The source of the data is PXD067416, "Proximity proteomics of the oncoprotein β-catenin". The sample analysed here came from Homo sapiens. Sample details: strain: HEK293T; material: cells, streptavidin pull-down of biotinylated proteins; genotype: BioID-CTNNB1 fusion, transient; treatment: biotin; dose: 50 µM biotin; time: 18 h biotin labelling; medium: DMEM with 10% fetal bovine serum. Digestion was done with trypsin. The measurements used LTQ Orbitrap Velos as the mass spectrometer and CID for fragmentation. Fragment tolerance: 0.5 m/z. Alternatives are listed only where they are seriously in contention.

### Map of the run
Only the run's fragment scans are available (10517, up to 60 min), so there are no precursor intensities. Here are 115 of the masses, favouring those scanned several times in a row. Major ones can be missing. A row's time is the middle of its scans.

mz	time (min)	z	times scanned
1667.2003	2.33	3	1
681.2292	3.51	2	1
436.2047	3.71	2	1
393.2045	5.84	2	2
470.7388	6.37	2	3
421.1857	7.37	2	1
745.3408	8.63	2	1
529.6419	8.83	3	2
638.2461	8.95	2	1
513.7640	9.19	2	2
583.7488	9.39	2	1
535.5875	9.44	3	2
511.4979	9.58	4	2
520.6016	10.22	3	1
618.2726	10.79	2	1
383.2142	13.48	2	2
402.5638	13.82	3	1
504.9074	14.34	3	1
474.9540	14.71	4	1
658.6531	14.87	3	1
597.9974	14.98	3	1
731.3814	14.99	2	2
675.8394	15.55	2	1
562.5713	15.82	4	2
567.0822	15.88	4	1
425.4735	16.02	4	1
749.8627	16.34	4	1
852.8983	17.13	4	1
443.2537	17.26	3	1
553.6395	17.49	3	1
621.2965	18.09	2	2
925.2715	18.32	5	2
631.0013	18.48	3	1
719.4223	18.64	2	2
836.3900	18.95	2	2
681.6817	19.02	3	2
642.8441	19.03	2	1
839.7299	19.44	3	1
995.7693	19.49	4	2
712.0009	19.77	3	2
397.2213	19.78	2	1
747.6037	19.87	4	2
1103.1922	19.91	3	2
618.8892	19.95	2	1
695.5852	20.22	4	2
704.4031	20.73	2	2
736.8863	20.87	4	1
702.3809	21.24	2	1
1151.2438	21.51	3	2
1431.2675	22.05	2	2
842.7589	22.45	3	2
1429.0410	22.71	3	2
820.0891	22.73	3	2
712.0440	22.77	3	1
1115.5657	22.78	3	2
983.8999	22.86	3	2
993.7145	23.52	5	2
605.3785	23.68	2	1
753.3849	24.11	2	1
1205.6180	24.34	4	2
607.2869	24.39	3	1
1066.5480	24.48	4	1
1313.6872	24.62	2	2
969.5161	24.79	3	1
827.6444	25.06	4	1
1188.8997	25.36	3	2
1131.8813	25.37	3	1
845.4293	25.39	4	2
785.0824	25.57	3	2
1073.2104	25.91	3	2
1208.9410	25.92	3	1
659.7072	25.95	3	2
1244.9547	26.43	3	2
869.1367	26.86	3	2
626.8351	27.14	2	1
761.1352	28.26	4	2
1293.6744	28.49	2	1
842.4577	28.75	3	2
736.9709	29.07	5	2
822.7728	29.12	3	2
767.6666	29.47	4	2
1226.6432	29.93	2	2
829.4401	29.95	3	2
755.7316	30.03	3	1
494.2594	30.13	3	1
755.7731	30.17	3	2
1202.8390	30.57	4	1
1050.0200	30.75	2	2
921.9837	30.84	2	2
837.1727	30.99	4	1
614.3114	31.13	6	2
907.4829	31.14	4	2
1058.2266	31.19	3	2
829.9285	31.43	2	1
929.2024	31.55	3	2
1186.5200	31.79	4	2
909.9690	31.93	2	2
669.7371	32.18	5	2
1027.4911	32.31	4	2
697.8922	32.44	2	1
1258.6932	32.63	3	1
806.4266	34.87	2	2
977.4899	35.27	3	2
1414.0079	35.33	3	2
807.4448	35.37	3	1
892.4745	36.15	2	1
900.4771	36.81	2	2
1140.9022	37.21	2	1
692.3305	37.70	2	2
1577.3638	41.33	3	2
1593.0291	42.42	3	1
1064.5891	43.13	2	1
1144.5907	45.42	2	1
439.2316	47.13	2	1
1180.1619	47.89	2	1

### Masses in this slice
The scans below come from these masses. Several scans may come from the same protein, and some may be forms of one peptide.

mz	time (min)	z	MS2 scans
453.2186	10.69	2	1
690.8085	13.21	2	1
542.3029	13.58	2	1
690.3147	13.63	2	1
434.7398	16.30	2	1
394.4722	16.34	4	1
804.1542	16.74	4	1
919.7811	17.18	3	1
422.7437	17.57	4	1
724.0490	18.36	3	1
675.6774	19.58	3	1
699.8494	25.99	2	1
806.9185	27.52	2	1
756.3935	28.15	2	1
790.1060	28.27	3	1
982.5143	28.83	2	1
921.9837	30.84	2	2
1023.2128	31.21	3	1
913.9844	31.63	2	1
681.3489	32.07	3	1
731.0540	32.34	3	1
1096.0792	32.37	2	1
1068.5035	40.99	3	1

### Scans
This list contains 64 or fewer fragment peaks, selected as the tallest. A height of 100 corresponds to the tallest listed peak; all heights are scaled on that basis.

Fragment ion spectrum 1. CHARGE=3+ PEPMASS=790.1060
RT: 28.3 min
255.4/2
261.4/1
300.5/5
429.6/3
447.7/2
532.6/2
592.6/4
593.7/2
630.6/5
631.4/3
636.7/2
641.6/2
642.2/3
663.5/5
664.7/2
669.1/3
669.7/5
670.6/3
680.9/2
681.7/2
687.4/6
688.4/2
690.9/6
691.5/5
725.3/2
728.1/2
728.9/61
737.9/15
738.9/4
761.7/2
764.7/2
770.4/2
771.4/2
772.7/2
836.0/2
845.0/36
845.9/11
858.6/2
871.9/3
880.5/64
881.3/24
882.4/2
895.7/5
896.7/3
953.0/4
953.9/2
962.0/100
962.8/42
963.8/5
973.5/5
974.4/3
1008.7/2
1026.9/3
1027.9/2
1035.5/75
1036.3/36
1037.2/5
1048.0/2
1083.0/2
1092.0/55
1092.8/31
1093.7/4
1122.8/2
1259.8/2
Top hit: SVLFYAITTLHNLLLHQEGAK
Assignment confidence: 0.99
Other contenders: none in contention
Protein: Catenin beta-1 (CTNNB1, P35222)
Assigned peaks:
300.5  b3
429.6  b4-H2O
532.6  y5
630.6  y11++
663.5  b6-H2O
664.7  b6-H2O iso1
669.7  y6
670.6  y6 iso1
845.0  y15++
880.5  y16++
962.0  y17++
1035.5  y18++
1048.0  b18++
1092.0  y19++
1122.8  y10

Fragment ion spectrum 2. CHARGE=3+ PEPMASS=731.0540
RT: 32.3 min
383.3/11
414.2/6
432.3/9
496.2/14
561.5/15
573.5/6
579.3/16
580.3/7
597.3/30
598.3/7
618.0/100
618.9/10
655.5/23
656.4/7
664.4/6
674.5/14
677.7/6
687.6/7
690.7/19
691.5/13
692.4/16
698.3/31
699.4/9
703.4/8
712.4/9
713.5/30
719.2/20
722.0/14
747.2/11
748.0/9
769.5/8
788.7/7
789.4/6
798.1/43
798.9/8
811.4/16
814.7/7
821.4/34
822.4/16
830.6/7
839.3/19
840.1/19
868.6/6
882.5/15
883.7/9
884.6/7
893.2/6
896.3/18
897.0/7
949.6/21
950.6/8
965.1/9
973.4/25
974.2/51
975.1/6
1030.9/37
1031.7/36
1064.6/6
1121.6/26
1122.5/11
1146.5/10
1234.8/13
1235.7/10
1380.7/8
Top hit: MLGSPVDSVLFYAITTLHNL
Assignment confidence: 0.99
Other contenders: none in contention
Protein: Catenin beta-1 (CTNNB1, P35222)
Assigned peaks:
383.3  y3
496.2  y4
579.3  y5-H2O
597.3  y5
598.3  y5 iso1
655.5  b12++
690.7  b13++
698.3  y6
699.4  y6 iso1
747.2  b14++
798.1  b15++
811.4  y7
882.5  y8
973.4  b18++
974.2  y18++
1030.9  y19++ or b19++
1146.5  b11
1380.7  b13

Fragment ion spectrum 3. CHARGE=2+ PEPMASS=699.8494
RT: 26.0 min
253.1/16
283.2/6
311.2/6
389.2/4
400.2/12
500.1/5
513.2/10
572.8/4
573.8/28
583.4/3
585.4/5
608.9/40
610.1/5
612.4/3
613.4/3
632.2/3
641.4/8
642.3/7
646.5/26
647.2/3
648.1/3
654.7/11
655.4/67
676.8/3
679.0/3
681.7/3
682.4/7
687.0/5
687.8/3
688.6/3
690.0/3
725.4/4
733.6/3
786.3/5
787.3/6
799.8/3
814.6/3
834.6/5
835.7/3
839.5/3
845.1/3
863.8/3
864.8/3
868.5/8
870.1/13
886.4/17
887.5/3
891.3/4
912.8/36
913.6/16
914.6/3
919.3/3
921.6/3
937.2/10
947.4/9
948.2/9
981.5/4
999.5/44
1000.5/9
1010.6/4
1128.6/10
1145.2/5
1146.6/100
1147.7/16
Top hit: MLGSPVDSVLFYA
Assignment confidence: 0.99
Other contenders: none in contention
Protein: Catenin beta-1 (CTNNB1, P35222)
Assigned peaks:
253.1  y2
389.2  b4
400.2  y3
513.2  y4
585.4  b6
612.4  y5
787.3  b8
868.5  b9-H2O
886.4  b9
887.5  b9 iso1
981.5  b10-H2O
999.5  b10
1000.5  b10 iso1
1010.6  y9
1128.6  b11-H2O
1146.6  b11
1147.7  b11 iso1

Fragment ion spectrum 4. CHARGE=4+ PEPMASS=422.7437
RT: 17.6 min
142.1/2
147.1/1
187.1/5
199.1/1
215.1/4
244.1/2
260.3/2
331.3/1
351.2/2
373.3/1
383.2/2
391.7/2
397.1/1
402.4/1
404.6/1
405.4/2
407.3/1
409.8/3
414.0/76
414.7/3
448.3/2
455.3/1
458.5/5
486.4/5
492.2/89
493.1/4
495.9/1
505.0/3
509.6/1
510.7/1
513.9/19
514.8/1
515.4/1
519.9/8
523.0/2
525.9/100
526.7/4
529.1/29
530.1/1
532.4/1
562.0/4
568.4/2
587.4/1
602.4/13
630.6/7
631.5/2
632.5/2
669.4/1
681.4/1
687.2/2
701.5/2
Top hit: ITTLHNLLLHQEGAK
Assignment confidence: 0.99
Other contenders: none in contention
Protein: Catenin beta-1 (CTNNB1, P35222)
Assigned peaks:
187.1  a2
215.1  b2
458.5  y12+++
492.2  y13+++
505.0  y9++
525.9  y14+++
562.0  y10++
630.6  y11++

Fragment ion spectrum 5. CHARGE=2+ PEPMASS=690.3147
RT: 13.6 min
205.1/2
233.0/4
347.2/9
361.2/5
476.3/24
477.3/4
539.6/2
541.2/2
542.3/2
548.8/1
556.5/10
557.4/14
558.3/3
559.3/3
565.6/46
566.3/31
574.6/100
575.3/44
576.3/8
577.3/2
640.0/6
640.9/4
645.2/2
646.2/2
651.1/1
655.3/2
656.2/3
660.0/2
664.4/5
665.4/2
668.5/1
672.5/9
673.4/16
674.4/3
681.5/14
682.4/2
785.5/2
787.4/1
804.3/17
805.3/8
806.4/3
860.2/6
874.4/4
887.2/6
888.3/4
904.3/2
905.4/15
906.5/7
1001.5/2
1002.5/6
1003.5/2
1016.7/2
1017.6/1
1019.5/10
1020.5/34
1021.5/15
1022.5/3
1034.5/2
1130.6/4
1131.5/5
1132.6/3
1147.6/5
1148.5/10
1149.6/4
Top hit: TMQNTNDVETAR
Assignment confidence: 0.99
Other contenders: none in contention
Protein: Catenin beta-1 (CTNNB1, P35222)
Assigned peaks:
205.1  a2
233.0  b2
347.2  y3
361.2  b3
476.3  y4
477.3  y4 iso1
557.4  y5-H2O
559.3  b5-NH3
565.6  y10-H2O++
574.6  y10++
575.3  y5
576.3  b5
577.3  b5 iso1
640.0  y11++
673.4  y6-NH3 or b6-NH3
681.5  precursor-H2O++
804.3  y7
905.4  y8
906.5  y8 iso1
1002.5  y9-NH3
1003.5  y9-NH3 iso1
1019.5  y9
1147.6  y10

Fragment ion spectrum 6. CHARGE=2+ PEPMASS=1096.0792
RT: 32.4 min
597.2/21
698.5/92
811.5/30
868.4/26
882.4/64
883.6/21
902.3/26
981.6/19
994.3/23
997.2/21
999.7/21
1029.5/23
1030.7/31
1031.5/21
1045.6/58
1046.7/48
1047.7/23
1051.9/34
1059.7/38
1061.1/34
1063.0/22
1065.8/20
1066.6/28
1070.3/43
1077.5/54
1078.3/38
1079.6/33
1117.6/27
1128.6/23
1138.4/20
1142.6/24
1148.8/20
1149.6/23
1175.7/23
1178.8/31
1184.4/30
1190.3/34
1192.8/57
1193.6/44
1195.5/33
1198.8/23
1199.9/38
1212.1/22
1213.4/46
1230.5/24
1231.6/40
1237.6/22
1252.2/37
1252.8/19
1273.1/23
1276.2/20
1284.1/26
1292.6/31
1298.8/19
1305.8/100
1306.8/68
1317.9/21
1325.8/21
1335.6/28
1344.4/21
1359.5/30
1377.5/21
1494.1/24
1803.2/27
Same neutral mass as scan 2, in a different charge state and at about the same time. Shared peaks include scan 2's y6, y7 and y8.
Top hit: MLGSPVDSVLFYAITTLHNL
Assignment confidence: 0.90
Other contenders: none in contention
Protein: Catenin beta-1 (CTNNB1, P35222)
Assigned peaks:
698.5  y6
811.5  y7
868.4  b9-H2O
882.4  y8
883.6  y8 iso1
902.3  y16++
981.6  b10-H2O
999.7  b10
1030.7  y19++ or b19++
1045.6  y9
1046.7  y9 iso1
1128.6  b11-H2O
1175.7  y10-NH3
1192.8  y10
1193.6  y10 iso1
1305.8  y11
1306.8  y11 iso1

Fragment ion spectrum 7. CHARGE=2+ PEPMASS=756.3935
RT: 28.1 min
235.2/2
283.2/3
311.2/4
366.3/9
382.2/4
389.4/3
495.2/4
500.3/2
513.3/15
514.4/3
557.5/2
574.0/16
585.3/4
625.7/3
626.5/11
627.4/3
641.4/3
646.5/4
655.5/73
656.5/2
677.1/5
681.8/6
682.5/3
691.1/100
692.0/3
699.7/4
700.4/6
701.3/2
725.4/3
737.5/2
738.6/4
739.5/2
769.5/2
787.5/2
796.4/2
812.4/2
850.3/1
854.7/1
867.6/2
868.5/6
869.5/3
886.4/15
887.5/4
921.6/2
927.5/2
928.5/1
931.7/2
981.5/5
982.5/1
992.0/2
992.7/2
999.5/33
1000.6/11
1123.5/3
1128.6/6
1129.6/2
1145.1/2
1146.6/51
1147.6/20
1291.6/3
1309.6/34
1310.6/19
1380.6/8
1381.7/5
Compared with scan 3, this peptide measures about 113.09 Da heavier. The peaks in common include scan 3's b4, b6, b9, b10 and b11. Shifted by that mass: that scan's y2 to 366.3 (y3 here), y3 to 513.3 (y4 here), y4 to 626.5 (y5 here), y5 to 725.4 (y6 here), y9 to 1123.5 (y10 here).
Top hit: MLGSPVDSVLFYAI
Assignment confidence: 0.95
Other contenders: none in contention
Protein: Catenin beta-1 (CTNNB1, P35222)
Assigned peaks:
366.3  y3
389.4  b4
495.2  y4-H2O
513.3  y4
514.4  y4 iso1
585.3  b6
626.5  y5
627.4  y5 iso1
700.4  b7
701.3  b7 iso1
725.4  y6
812.4  y7
868.5  b9-H2O
869.5  b9-H2O iso1
886.4  b9
887.5  b9 iso1
981.5  b10-H2O
982.5  b10-H2O iso1
999.5  b10
1000.6  b10 iso1
1123.5  y10
1128.6  b11-H2O
1129.6  b11-H2O iso1
1146.6  b11
1147.6  b11 iso1
1291.6  b12-H2O
1309.6  b12
1310.6  b12 iso1

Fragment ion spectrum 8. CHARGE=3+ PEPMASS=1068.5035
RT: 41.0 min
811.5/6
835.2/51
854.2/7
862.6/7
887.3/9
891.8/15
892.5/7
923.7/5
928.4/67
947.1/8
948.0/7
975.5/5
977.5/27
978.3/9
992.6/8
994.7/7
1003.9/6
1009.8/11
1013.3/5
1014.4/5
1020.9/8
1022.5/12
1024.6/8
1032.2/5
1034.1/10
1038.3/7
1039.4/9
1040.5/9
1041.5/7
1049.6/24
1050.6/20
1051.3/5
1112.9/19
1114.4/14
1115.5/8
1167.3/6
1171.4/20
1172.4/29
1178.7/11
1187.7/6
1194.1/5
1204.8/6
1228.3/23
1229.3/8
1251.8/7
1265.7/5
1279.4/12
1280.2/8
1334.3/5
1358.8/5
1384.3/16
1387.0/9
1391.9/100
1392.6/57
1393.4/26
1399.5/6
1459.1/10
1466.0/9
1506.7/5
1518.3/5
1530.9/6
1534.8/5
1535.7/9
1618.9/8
Top hit: AAMFPETLDEGMQIPSTQFDAAHPTN(deam)VQR
Assignment confidence: 0.50
Other contenders: AAMFPETLDEGMQIPSTQFDAAHPTNVQ(deam)R (0.20); AAMFPETLDEGMQIPSTQFDAAHPTNVQR as its M+1 isotope (0.15)
Protein: Catenin beta-1 (CTNNB1, P35222), if the peptide is right
Assigned peaks for the leading candidate:
835.2  y15++
891.8  y16++
928.4  y25+++
947.1  y17-H2O++
977.5  y9-NH3 or y26+++
994.7  y9
1114.4  y20++
1172.4  y21++
1279.4  y23++
1391.9  y25++
1466.0  y26++
1534.8  b14

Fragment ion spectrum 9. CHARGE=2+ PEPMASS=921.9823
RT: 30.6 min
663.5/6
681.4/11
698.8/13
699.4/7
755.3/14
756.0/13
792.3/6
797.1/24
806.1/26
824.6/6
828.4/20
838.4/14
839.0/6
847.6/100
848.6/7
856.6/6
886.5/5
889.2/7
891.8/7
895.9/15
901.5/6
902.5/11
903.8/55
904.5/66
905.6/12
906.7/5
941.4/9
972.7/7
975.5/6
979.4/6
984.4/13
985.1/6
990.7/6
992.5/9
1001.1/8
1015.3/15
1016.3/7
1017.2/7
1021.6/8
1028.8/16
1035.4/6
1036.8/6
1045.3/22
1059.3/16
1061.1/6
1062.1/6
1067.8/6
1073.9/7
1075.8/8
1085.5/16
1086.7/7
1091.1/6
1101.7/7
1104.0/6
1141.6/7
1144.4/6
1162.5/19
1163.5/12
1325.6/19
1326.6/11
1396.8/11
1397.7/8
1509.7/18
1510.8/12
Top hit: M(ox)LGSPVDSVLFYAITTL
Assignment confidence: 0.90
Other contenders: none in contention
Protein: Catenin beta-1 (CTNNB1, P35222)
Assigned peaks:
681.4  y6
828.4  y7
902.5  b9
941.4  y8
1162.5  b11
1163.5  b11 iso1
1325.6  b12
1326.6  b12 iso1
1509.7  b14
1510.8  b14 iso1

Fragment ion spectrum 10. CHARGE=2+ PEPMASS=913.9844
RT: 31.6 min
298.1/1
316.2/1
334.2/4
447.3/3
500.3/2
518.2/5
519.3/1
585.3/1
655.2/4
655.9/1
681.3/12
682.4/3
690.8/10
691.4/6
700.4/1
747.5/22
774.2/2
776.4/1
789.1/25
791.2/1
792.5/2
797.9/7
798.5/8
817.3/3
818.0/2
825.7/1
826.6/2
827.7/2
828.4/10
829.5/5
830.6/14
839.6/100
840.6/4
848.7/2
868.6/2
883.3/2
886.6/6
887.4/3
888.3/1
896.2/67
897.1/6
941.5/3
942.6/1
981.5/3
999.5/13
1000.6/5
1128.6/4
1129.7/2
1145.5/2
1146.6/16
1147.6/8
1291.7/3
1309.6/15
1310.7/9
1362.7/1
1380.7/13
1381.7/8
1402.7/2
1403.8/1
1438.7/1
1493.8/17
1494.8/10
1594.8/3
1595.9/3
Against scan 9, the neutral mass is about 16.00 Da lighter. The peaks in common include that scan's y6, y7 and y8. Shifted by that mass: that scan's b9 to 886.6, b11 to 1146.6, b12 to 1309.6, b14 to 1493.8.
Top hit: MLGSPVDSVLFYAITTL
Assignment confidence: 0.99
Other contenders: none in contention
Protein: Catenin beta-1 (CTNNB1, P35222)
Assigned peaks:
334.2  y3
447.3  y4
518.2  y5
519.3  y5 iso1
585.3  b6
681.3  y6
828.4  y7
829.5  y7 iso1
839.6  y16-H2O++
886.6  b9
887.4  b9 iso1
941.5  y8
942.6  y8 iso1
981.5  b10-H2O
999.5  b10
1000.6  b10 iso1
1128.6  b11-H2O
1129.7  b11-H2O iso1
1146.6  b11
1147.6  b11 iso1
1291.7  b12-H2O
1309.6  b12
1310.7  b12 iso1
1380.7  b13
1381.7  b13 iso1
1493.8  b14
1494.8  b14 iso1
1594.8  b15
1595.9  b15 iso1

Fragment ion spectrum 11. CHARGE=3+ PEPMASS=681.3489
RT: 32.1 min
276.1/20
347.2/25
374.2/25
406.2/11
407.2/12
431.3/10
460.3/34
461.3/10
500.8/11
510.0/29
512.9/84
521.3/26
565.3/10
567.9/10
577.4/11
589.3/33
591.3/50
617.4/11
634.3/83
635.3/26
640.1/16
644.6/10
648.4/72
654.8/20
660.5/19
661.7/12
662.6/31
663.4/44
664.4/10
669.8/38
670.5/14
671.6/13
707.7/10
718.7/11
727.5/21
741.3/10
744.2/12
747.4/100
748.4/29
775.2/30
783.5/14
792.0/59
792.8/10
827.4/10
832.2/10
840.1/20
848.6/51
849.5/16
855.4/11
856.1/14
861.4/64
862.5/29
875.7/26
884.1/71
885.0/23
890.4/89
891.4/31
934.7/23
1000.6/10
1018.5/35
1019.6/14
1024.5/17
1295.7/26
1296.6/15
Top hit: HAVVNLINYQDDAELATR
Assignment confidence: 0.99
Other contenders: none in contention
Protein: Catenin beta-1 (CTNNB1, P35222)
Assigned peaks:
276.1  y2
347.2  y3
374.2  b7++
407.2  b4
431.3  b8++
460.3  y4
461.3  y4 iso1
510.0  y9++
512.9  b9++
521.3  b5
567.9  b10-H2O++
589.3  y5
591.3  y10++
634.3  b6 or b11++
648.4  y11++
660.5  y6
727.5  b13++
747.4  b7
748.4  b7 iso1
775.2  y7
792.0  b14++
848.6  b15++
861.4  b8
862.5  b8 iso1
884.1  b16++
890.4  y8
891.4  y8 iso1
934.7  b17++
1018.5  y9
1019.6  y9 iso1
1024.5  b9
1295.7  y11
1296.6  y11 iso1

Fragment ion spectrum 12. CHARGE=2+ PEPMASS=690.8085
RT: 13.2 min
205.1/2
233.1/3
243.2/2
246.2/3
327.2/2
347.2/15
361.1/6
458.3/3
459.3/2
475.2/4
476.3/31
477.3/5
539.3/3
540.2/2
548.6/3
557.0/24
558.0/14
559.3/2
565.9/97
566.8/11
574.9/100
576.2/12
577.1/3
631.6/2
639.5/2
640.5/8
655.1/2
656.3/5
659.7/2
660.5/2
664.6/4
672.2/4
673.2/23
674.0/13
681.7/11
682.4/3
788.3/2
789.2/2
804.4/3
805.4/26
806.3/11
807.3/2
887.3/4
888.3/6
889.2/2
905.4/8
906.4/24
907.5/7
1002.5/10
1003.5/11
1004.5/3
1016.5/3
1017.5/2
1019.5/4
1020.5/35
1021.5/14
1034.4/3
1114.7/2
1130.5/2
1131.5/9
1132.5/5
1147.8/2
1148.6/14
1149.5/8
Against scan 5, this peptide measures about 0.99 Da heavier. Shared peaks include that scan's b2, b3, y3, y4, y10++ and y11++.
Top hit: TMQNTN(deam)DVETAR
Assignment confidence: 0.95
Other contenders: none in contention
Protein: Catenin beta-1 (CTNNB1, P35222)
Assigned peaks:
205.1  a2
233.1  b2
246.2  y2
347.2  y3
361.1  b3
475.2  b4
476.3  y4
477.3  y4 iso1
559.3  b5-NH3
565.9  y10-H2O++
574.9  y10++
640.5  y11++
681.7  precursor-H2O++
805.4  y7
806.3  b7
807.3  b7 iso1
887.3  b8-H2O
905.4  b8
906.4  y8
907.5  y8 iso1
1002.5  y9-H2O
1003.5  y9-NH3
1004.5  y9-NH3 iso1
1016.5  b9-H2O
1020.5  y9
1021.5  y9 iso1
1034.4  b9
1130.5  y10-H2O
1131.5  y10-NH3
1132.5  y10-NH3 iso1
1148.6  y10
1149.5  y10 iso1

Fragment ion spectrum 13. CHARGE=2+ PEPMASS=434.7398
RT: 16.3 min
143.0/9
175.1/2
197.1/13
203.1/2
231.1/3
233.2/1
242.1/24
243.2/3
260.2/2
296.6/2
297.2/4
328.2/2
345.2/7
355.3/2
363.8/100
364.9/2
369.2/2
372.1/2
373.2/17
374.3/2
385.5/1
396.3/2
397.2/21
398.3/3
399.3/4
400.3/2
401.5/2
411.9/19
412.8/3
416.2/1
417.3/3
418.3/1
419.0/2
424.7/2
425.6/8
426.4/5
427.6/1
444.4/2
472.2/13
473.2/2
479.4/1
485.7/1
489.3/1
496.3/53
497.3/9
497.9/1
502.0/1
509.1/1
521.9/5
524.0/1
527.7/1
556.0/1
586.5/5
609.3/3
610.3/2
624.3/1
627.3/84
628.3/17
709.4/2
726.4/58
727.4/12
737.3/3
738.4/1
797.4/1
Top hit: AAVMVHQL
Assignment confidence: 0.99
Other contenders: none in contention
Protein: Catenin beta-1 (CTNNB1, P35222)
Assigned peaks:
143.0  b2
242.1  b3
345.2  a4
363.8  y6++
373.2  b4
374.3  b4 iso1
397.2  y3
398.3  y3 iso1
399.3  y7++
472.2  b5
473.2  b5 iso1
496.3  y4
497.3  y4 iso1
609.3  b6
627.3  y5
628.3  y5 iso1
726.4  y6
727.4  y6 iso1
737.3  b7
738.4  b7 iso1

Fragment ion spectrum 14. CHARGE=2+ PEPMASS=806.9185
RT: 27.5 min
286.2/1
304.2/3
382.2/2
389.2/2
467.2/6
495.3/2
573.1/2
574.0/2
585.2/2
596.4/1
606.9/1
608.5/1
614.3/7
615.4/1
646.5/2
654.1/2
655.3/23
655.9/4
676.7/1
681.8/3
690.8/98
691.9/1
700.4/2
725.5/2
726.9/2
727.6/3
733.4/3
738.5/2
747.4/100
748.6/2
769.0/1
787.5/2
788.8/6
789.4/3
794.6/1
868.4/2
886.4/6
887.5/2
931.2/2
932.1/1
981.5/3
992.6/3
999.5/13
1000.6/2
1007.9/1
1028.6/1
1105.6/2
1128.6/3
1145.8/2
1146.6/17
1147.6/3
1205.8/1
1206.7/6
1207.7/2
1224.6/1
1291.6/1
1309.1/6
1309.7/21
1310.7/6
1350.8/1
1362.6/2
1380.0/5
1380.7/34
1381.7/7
Against scan 7, the neutral mass is about 101.05 Da heavier. The peaks in common include scan 7's b4, b6, b9, b10, b11 and b12. Shifted by that mass: scan 7's y3 to 467.2 (y4 here), y4 to 614.3 (y5 here), y5 to 727.6 (y6 here).
Top hit: MLGSPVDSVLFYAIT
Assignment confidence: 0.99
Other contenders: none in contention
Protein: Catenin beta-1 (CTNNB1, P35222)
Assigned peaks:
304.2  y3
389.2  b4
467.2  y4
585.2  b6
614.3  y5
615.4  y5 iso1
727.6  y6
868.4  b9-H2O
886.4  b9
887.5  b9 iso1
981.5  b10-H2O
999.5  b10
1000.6  b10 iso1
1128.6  b11-H2O
1146.6  b11
1147.6  b11 iso1
1206.7  y11-H2O
1207.7  y11-H2O iso1
1309.7  b12
1310.7  b12 iso1
1362.6  b13-H2O
1380.7  b13
1381.7  b13 iso1

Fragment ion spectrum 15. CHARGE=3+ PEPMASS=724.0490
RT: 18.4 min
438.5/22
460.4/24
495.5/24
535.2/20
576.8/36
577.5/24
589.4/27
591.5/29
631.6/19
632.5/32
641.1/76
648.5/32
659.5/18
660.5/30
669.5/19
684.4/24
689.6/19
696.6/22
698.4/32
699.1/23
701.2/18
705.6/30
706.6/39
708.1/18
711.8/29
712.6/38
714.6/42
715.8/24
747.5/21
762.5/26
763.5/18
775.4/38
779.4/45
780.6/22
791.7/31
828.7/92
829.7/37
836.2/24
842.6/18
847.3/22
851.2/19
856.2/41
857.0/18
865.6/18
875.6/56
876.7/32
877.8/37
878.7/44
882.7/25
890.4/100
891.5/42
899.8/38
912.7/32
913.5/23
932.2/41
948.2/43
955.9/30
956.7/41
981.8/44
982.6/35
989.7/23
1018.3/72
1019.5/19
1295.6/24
Against scan 11, this peptide measures about 128.10 Da heavier. Recurring here: that scan's y5, y6, y7, y8, y9, y10++, y11 and y11++. Moved by the same mass, divided by the ion's charge: scan 11's b4 to 535.2 (b5 here), b7 to 875.6 (b8 here), b7++ to 438.5 (b8++ here), b8++ to 495.5 (b9++ here), b9++ to 576.8 (b10++ here).
Top hit: KHAVVNLINYQDDAELATR
Assignment confidence: 0.99
Other contenders: none in contention
Protein: Catenin beta-1 (CTNNB1, P35222)
Assigned peaks:
438.5  b8++
460.4  y4
495.5  b9++
535.2  b5
576.8  b10++
589.4  y5
591.5  y10++
641.1  b11++
648.5  y11++
660.5  y6
689.6  b12-H2O++
698.4  b12++
762.5  b7
775.4  y7
791.7  b14++
856.2  b15++
875.6  b8
876.7  b8 iso1
890.4  y8
891.5  y8 iso1
912.7  b16++
948.2  b17++
989.7  b9 or b18-H2O++
1018.3  y9
1019.5  y9 iso1
1295.6  y11

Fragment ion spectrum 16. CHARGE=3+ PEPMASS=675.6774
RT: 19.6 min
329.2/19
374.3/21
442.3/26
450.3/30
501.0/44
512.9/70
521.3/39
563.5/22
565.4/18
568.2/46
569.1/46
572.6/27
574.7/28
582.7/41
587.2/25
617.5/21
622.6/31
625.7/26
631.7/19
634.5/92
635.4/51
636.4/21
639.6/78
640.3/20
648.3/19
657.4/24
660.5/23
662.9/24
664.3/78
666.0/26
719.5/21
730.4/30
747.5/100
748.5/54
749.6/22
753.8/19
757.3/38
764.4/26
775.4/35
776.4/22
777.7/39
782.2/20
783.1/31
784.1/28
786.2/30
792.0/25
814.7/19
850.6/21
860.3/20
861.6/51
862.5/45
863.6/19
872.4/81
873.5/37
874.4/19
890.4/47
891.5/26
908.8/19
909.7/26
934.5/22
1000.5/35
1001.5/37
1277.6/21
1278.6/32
Compared with scan 11, the neutral mass is about 17.01 Da lighter. Shared peaks include scan 11's b5, b7, b7++, b8, b9++, y6, y7 and y8. Moved by the same mass, divided by the ion's charge: that scan's y9 to 1001.5, y10++ to 582.7, y11 to 1278.6.
Top hit: HAVVNLINYQ(-nh3)DDAELATR
Assignment confidence: 0.90
Other contenders: none in contention
Protein: Catenin beta-1 (CTNNB1, P35222)
Assigned peaks:
329.2  y3-H2O
374.3  b7++
442.3  y4-H2O
512.9  b9++
521.3  b5
568.2  b10++
582.7  y10++
634.5  b6
635.4  b6 iso1
660.5  y6
747.5  b7
748.5  b7 iso1
775.4  y7
776.4  y7 iso1
850.6  y15-H2O++
861.6  b8
890.4  y8
891.5  y8 iso1
1001.5  y9
1278.6  y11

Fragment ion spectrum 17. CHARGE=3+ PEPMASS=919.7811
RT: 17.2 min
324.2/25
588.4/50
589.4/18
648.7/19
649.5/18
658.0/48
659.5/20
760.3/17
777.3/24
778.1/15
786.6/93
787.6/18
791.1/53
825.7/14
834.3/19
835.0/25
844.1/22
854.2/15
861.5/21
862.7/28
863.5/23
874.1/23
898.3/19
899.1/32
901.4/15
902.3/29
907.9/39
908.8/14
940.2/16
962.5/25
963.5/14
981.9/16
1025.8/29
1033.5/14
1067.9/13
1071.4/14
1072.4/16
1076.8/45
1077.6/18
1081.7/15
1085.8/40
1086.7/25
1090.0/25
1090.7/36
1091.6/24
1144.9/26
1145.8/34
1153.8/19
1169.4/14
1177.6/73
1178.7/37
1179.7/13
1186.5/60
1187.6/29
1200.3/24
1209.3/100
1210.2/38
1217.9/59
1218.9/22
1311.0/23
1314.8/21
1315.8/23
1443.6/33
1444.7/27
Top hit: HWQQQSYLDSGIHSGATTTAPSLSGK
Assignment confidence: 0.99
Other contenders: none in contention
Protein: Catenin beta-1 (CTNNB1, P35222)
Assigned peaks:
324.2  b2
588.4  y6
658.0  y14++
659.5  y7
777.3  b6-H2O or y17-H2O++
786.6  y17++
791.1  b13++
834.3  b14++
844.1  y18++
861.5  y9
874.1  y25+++
898.3  b16++
962.5  y10
963.5  y10 iso1
981.9  y20++
1025.8  y21++
1033.5  y11
1071.4  b8
1085.8  b20++
1090.0  y22++
1090.7  y12
1091.6  y12 iso1
1153.8  y23++
1177.6  y13 or b22++
1186.5  b9
1187.6  b9 iso1
1217.9  y24++
1311.0  y25++
1314.8  y14
1443.6  b12
1444.7  b12 iso1

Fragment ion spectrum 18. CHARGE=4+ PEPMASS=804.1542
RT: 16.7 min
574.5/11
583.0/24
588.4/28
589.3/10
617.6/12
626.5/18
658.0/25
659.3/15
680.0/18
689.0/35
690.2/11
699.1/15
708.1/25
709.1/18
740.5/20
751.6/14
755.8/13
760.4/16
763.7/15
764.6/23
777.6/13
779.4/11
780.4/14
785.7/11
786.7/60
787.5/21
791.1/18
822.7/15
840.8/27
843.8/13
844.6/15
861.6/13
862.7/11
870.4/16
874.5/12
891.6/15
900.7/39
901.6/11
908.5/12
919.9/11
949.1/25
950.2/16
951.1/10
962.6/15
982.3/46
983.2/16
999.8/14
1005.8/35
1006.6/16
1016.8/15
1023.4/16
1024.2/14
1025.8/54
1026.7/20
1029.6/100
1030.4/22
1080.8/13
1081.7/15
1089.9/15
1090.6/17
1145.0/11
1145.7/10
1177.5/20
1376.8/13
Relative to scan 17, this peptide measures about 456.27 Da heavier. The peaks in common include that scan's y9, y10, y12, y14++, y17++, y20++, y21++ and y22++. Moved by the same mass: scan 17's b2 to 780.4 (b7 here).
Top hit: KAAVSHWQQQSYLDSGIHSGATTTAPSLSGK
Assignment confidence: 0.99
Other contenders: none in contention
Protein: Catenin beta-1 (CTNNB1, P35222)
Assigned peaks:
583.0  b10++
588.4  y6
589.3  y6 iso1
626.5  b11++
658.0  y14++
659.3  y7
708.1  b12++
760.4  y8
764.6  b13++
780.4  b7
786.7  y17++
861.6  y9
900.7  y19++
908.5  b8
962.6  y10
982.3  y20++
1005.8  y29+++
1025.8  y21++
1029.6  y30+++
1089.9  y22++
1090.6  y12
1177.5  y13

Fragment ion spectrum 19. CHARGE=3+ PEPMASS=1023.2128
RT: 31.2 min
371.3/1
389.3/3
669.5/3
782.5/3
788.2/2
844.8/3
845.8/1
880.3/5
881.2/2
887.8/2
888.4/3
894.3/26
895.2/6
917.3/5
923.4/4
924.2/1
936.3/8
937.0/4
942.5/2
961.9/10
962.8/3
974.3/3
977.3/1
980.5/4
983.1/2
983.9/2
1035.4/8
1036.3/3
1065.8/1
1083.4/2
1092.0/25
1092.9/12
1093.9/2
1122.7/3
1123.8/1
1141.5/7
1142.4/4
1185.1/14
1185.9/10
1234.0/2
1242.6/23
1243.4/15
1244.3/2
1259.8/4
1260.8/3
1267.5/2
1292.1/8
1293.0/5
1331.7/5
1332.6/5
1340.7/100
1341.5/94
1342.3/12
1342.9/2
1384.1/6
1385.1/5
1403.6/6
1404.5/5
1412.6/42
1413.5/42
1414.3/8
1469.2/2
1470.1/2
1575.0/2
Compared with scan 1, the neutral mass is about 699.32 Da heavier. Shared peaks include scan 1's y6, y10, y16++, y17++ and y19++.
Top hit: MLGSPVDSVLFYAITTLHNLLLHQEGAK
Assignment confidence: 0.99
Other contenders: none in contention
Protein: Catenin beta-1 (CTNNB1, P35222)
Assigned peaks:
389.3  b4
669.5  y6
782.5  y7
788.2  y14++
880.3  y16++
936.3  y26-NH3+++ or y26-H2O+++
961.9  y17++
1092.0  y19++
1122.7  y10
1123.8  y10 iso1
1185.1  y21++
1242.6  y22++ or y11-NH3
1292.1  y23++
1332.6  b24++
1340.7  y24++
1412.6  y26++

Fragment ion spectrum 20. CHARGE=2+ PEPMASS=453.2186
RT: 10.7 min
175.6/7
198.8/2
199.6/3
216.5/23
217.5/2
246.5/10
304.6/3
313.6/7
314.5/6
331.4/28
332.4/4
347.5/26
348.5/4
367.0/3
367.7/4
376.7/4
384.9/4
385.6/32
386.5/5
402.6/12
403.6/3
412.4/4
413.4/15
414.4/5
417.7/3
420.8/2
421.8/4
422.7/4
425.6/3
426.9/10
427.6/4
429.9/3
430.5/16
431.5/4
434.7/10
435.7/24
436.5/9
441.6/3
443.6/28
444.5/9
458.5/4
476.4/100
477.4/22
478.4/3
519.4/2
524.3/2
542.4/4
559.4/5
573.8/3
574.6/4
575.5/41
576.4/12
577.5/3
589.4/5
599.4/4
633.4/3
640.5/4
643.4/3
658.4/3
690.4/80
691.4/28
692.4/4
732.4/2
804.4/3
Against scan 5, the neutral mass is about 474.19 Da lighter. The peaks in common include that scan's y3, y4 and y5.
Top hit: TNDVETAR
Assignment confidence: 0.99
Other contenders: none in contention
Protein: Catenin beta-1 (CTNNB1, P35222)
Assigned peaks:
175.6  y1
216.5  b2
246.5  y2
331.4  b3
347.5  y3
412.4  b4-H2O
413.4  b4-NH3
414.4  b4-NH3 iso1
430.5  b4
431.5  b4 iso1
458.5  y4-H2O
476.4  y4
477.4  y4 iso1
559.4  b5
575.5  y5
576.4  y5 iso1
690.4  y6
691.4  y6 iso1

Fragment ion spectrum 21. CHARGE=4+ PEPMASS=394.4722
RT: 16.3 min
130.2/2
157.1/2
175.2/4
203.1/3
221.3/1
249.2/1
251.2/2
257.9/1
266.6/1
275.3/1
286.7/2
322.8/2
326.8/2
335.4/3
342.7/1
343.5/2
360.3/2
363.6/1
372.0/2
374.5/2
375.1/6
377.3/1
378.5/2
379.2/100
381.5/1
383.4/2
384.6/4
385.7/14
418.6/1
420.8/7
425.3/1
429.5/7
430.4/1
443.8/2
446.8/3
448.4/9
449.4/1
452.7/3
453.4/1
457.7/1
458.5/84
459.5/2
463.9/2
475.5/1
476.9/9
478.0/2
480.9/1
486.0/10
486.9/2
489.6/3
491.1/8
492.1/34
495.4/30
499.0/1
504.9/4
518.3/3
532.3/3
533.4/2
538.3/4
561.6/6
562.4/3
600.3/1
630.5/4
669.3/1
Against scan 4, this peptide measures about 113.09 Da lighter. The peaks in common include that scan's y9++, y11++, y12+++ and y13+++.
Top hit: TTLHNLLLHQEGAK
Assignment confidence: 0.99
Other contenders: none in contention
Protein: Catenin beta-1 (CTNNB1, P35222)
Assigned peaks:
175.2  a2
203.1  b2
448.4  y8++
458.5  y12+++
476.9  b13+++
486.0  y13-H2O+++
492.1  y13+++
504.9  y9++
532.3  y5
630.5  y11++

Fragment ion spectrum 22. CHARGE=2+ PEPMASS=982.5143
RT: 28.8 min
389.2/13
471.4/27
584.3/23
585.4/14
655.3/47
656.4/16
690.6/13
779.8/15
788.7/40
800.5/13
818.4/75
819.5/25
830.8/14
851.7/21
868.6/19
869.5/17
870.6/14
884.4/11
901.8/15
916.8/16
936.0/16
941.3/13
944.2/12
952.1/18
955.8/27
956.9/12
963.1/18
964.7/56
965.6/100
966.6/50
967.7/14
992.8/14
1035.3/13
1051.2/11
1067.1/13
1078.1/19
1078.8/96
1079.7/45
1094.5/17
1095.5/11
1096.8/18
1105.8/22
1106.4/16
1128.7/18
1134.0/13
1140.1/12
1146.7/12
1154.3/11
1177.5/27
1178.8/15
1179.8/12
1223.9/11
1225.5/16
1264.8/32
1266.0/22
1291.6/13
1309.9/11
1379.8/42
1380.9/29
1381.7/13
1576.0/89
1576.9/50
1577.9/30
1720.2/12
Compared with scan 10, this peptide measures about 137.06 Da heavier. Shared peaks include that scan's b11 and b12. Shifted by that mass: that scan's y3 to 471.4 (y4 here), y4 to 584.3 (y5 here), y5 to 655.3 (y6 here), y6 to 818.4 (y7 here), y7 to 965.6 (y8 here).
Top hit: MLGSPVDSVLFYAITTLH
Assignment confidence: 0.99
Other contenders: none in contention
Protein: Catenin beta-1 (CTNNB1, P35222)
Assigned peaks:
389.2  b4
471.4  y4
584.3  y5
655.3  y6
656.4  y6 iso1
690.6  y12++
788.7  y14++
800.5  y7-H2O
818.4  y7
819.5  y7 iso1
868.6  b9-H2O
965.6  y8
966.6  y8 iso1
1078.8  y9
1079.7  y9 iso1
1128.7  b11-H2O
1146.7  b11
1177.5  y10
1264.8  y11
1291.6  b12-H2O
1309.9  b12
1379.8  y12
1380.9  y12 iso1
1576.0  y14
1576.9  y14 iso1
1720.2  y16

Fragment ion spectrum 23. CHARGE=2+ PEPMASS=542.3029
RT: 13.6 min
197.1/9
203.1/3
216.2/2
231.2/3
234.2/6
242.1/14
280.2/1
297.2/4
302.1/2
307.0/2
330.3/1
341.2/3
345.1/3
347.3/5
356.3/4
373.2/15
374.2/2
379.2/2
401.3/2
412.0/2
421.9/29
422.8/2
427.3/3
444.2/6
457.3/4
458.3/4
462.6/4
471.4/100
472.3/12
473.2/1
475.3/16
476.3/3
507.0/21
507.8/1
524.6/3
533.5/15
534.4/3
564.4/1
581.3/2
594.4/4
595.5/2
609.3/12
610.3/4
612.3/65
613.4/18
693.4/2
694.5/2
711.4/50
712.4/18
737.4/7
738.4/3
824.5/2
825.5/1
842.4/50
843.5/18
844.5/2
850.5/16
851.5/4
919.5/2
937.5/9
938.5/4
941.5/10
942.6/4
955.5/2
Relative to scan 13, the neutral mass is about 215.13 Da heavier. Shared peaks include that scan's b3, b4, b5, b6 and b7. Moved by the same mass, divided by the ion's charge: scan 13's y3 to 612.3 (y5 here), y4 to 711.4 (y6 here), y5 to 842.4 (y7 here), y6 to 941.5 (y8 here), y6++ to 471.4 (y8++ here).
Top hit: AAVMVHQLSK
Assignment confidence: 0.99
Other contenders: none in contention
Protein: Catenin beta-1 (CTNNB1, P35222)
Assigned peaks:
216.2  y2-H2O
234.2  y2
242.1  b3
345.1  a4
347.3  y3
373.2  b4
374.2  b4 iso1
421.9  y7++
444.2  a5
457.3  y4-H2O
458.3  y4-NH3
471.4  y8++
472.3  b5
473.2  b5 iso1
475.3  y4
476.3  y4 iso1
507.0  y9++
533.5  precursor-H2O++
594.4  y5-H2O
595.5  y5-H2O iso1
609.3  b6
610.3  b6 iso1
612.3  y5
613.4  y5 iso1
693.4  y6-H2O
711.4  y6
712.4  y6 iso1
737.4  b7
738.4  b7 iso1
824.5  y7-H2O
842.4  y7
843.5  y7 iso1
850.5  b8
851.5  b8 iso1
919.5  b9-H2O
937.5  b9
938.5  b9 iso1
941.5  y8
942.6  y8 iso1

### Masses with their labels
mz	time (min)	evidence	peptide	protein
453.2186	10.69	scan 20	TNDVETAR	CTNNB1
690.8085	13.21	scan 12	TMQNTN(deam)DVETAR	CTNNB1
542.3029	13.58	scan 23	AAVMVHQLSK	CTNNB1
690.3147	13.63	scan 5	TMQNTNDVETAR	CTNNB1
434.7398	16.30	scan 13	AAVMVHQL	CTNNB1
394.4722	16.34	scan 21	TTLHNLLLHQEGAK	CTNNB1
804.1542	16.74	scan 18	KAAVSHWQQQSYLDSGIHSGATTTAPSLSGK	CTNNB1
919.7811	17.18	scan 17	HWQQQSYLDSGIHSGATTTAPSLSGK	CTNNB1
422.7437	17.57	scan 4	ITTLHNLLLHQEGAK	CTNNB1
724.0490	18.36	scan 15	KHAVVNLINYQDDAELATR	CTNNB1
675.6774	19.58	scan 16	HAVVNLINYQ(-nh3)DDAELATR	CTNNB1
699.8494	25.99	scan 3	MLGSPVDSVLFYA	CTNNB1
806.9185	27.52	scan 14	MLGSPVDSVLFYAIT	CTNNB1
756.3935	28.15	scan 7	MLGSPVDSVLFYAI	CTNNB1
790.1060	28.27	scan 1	SVLFYAITTLHNLLLHQEGAK	CTNNB1
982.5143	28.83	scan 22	MLGSPVDSVLFYAITTLH	CTNNB1
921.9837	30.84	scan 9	M(ox)LGSPVDSVLFYAITTL	CTNNB1
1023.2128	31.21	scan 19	MLGSPVDSVLFYAITTLHNLLLHQEGAK	CTNNB1
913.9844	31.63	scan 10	MLGSPVDSVLFYAITTL	CTNNB1
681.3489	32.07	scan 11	HAVVNLINYQDDAELATR	CTNNB1
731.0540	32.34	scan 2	MLGSPVDSVLFYAITTLHNL	CTNNB1
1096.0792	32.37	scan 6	MLGSPVDSVLFYAITTLHNL	CTNNB1
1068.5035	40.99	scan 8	AAMFPETLDEGMQIPSTQFDAAHPTN(deam)VQR (only a guess)	CTNNB1, if the peptide is right

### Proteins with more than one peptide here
- Scans 1, 2, 3, 4, 5, 6, 7, 9, 10, 11, 12, 13, 14, 15, 16, 17, 18, 19, 20, 21, 22 and 23: 18 peptides of Catenin beta-1 (CTNNB1, P35222). These scans cover residues 19-49, 133-151, 171-180, 201-212 and 243-270 of its 781 residues. Scan 8 may belong here too.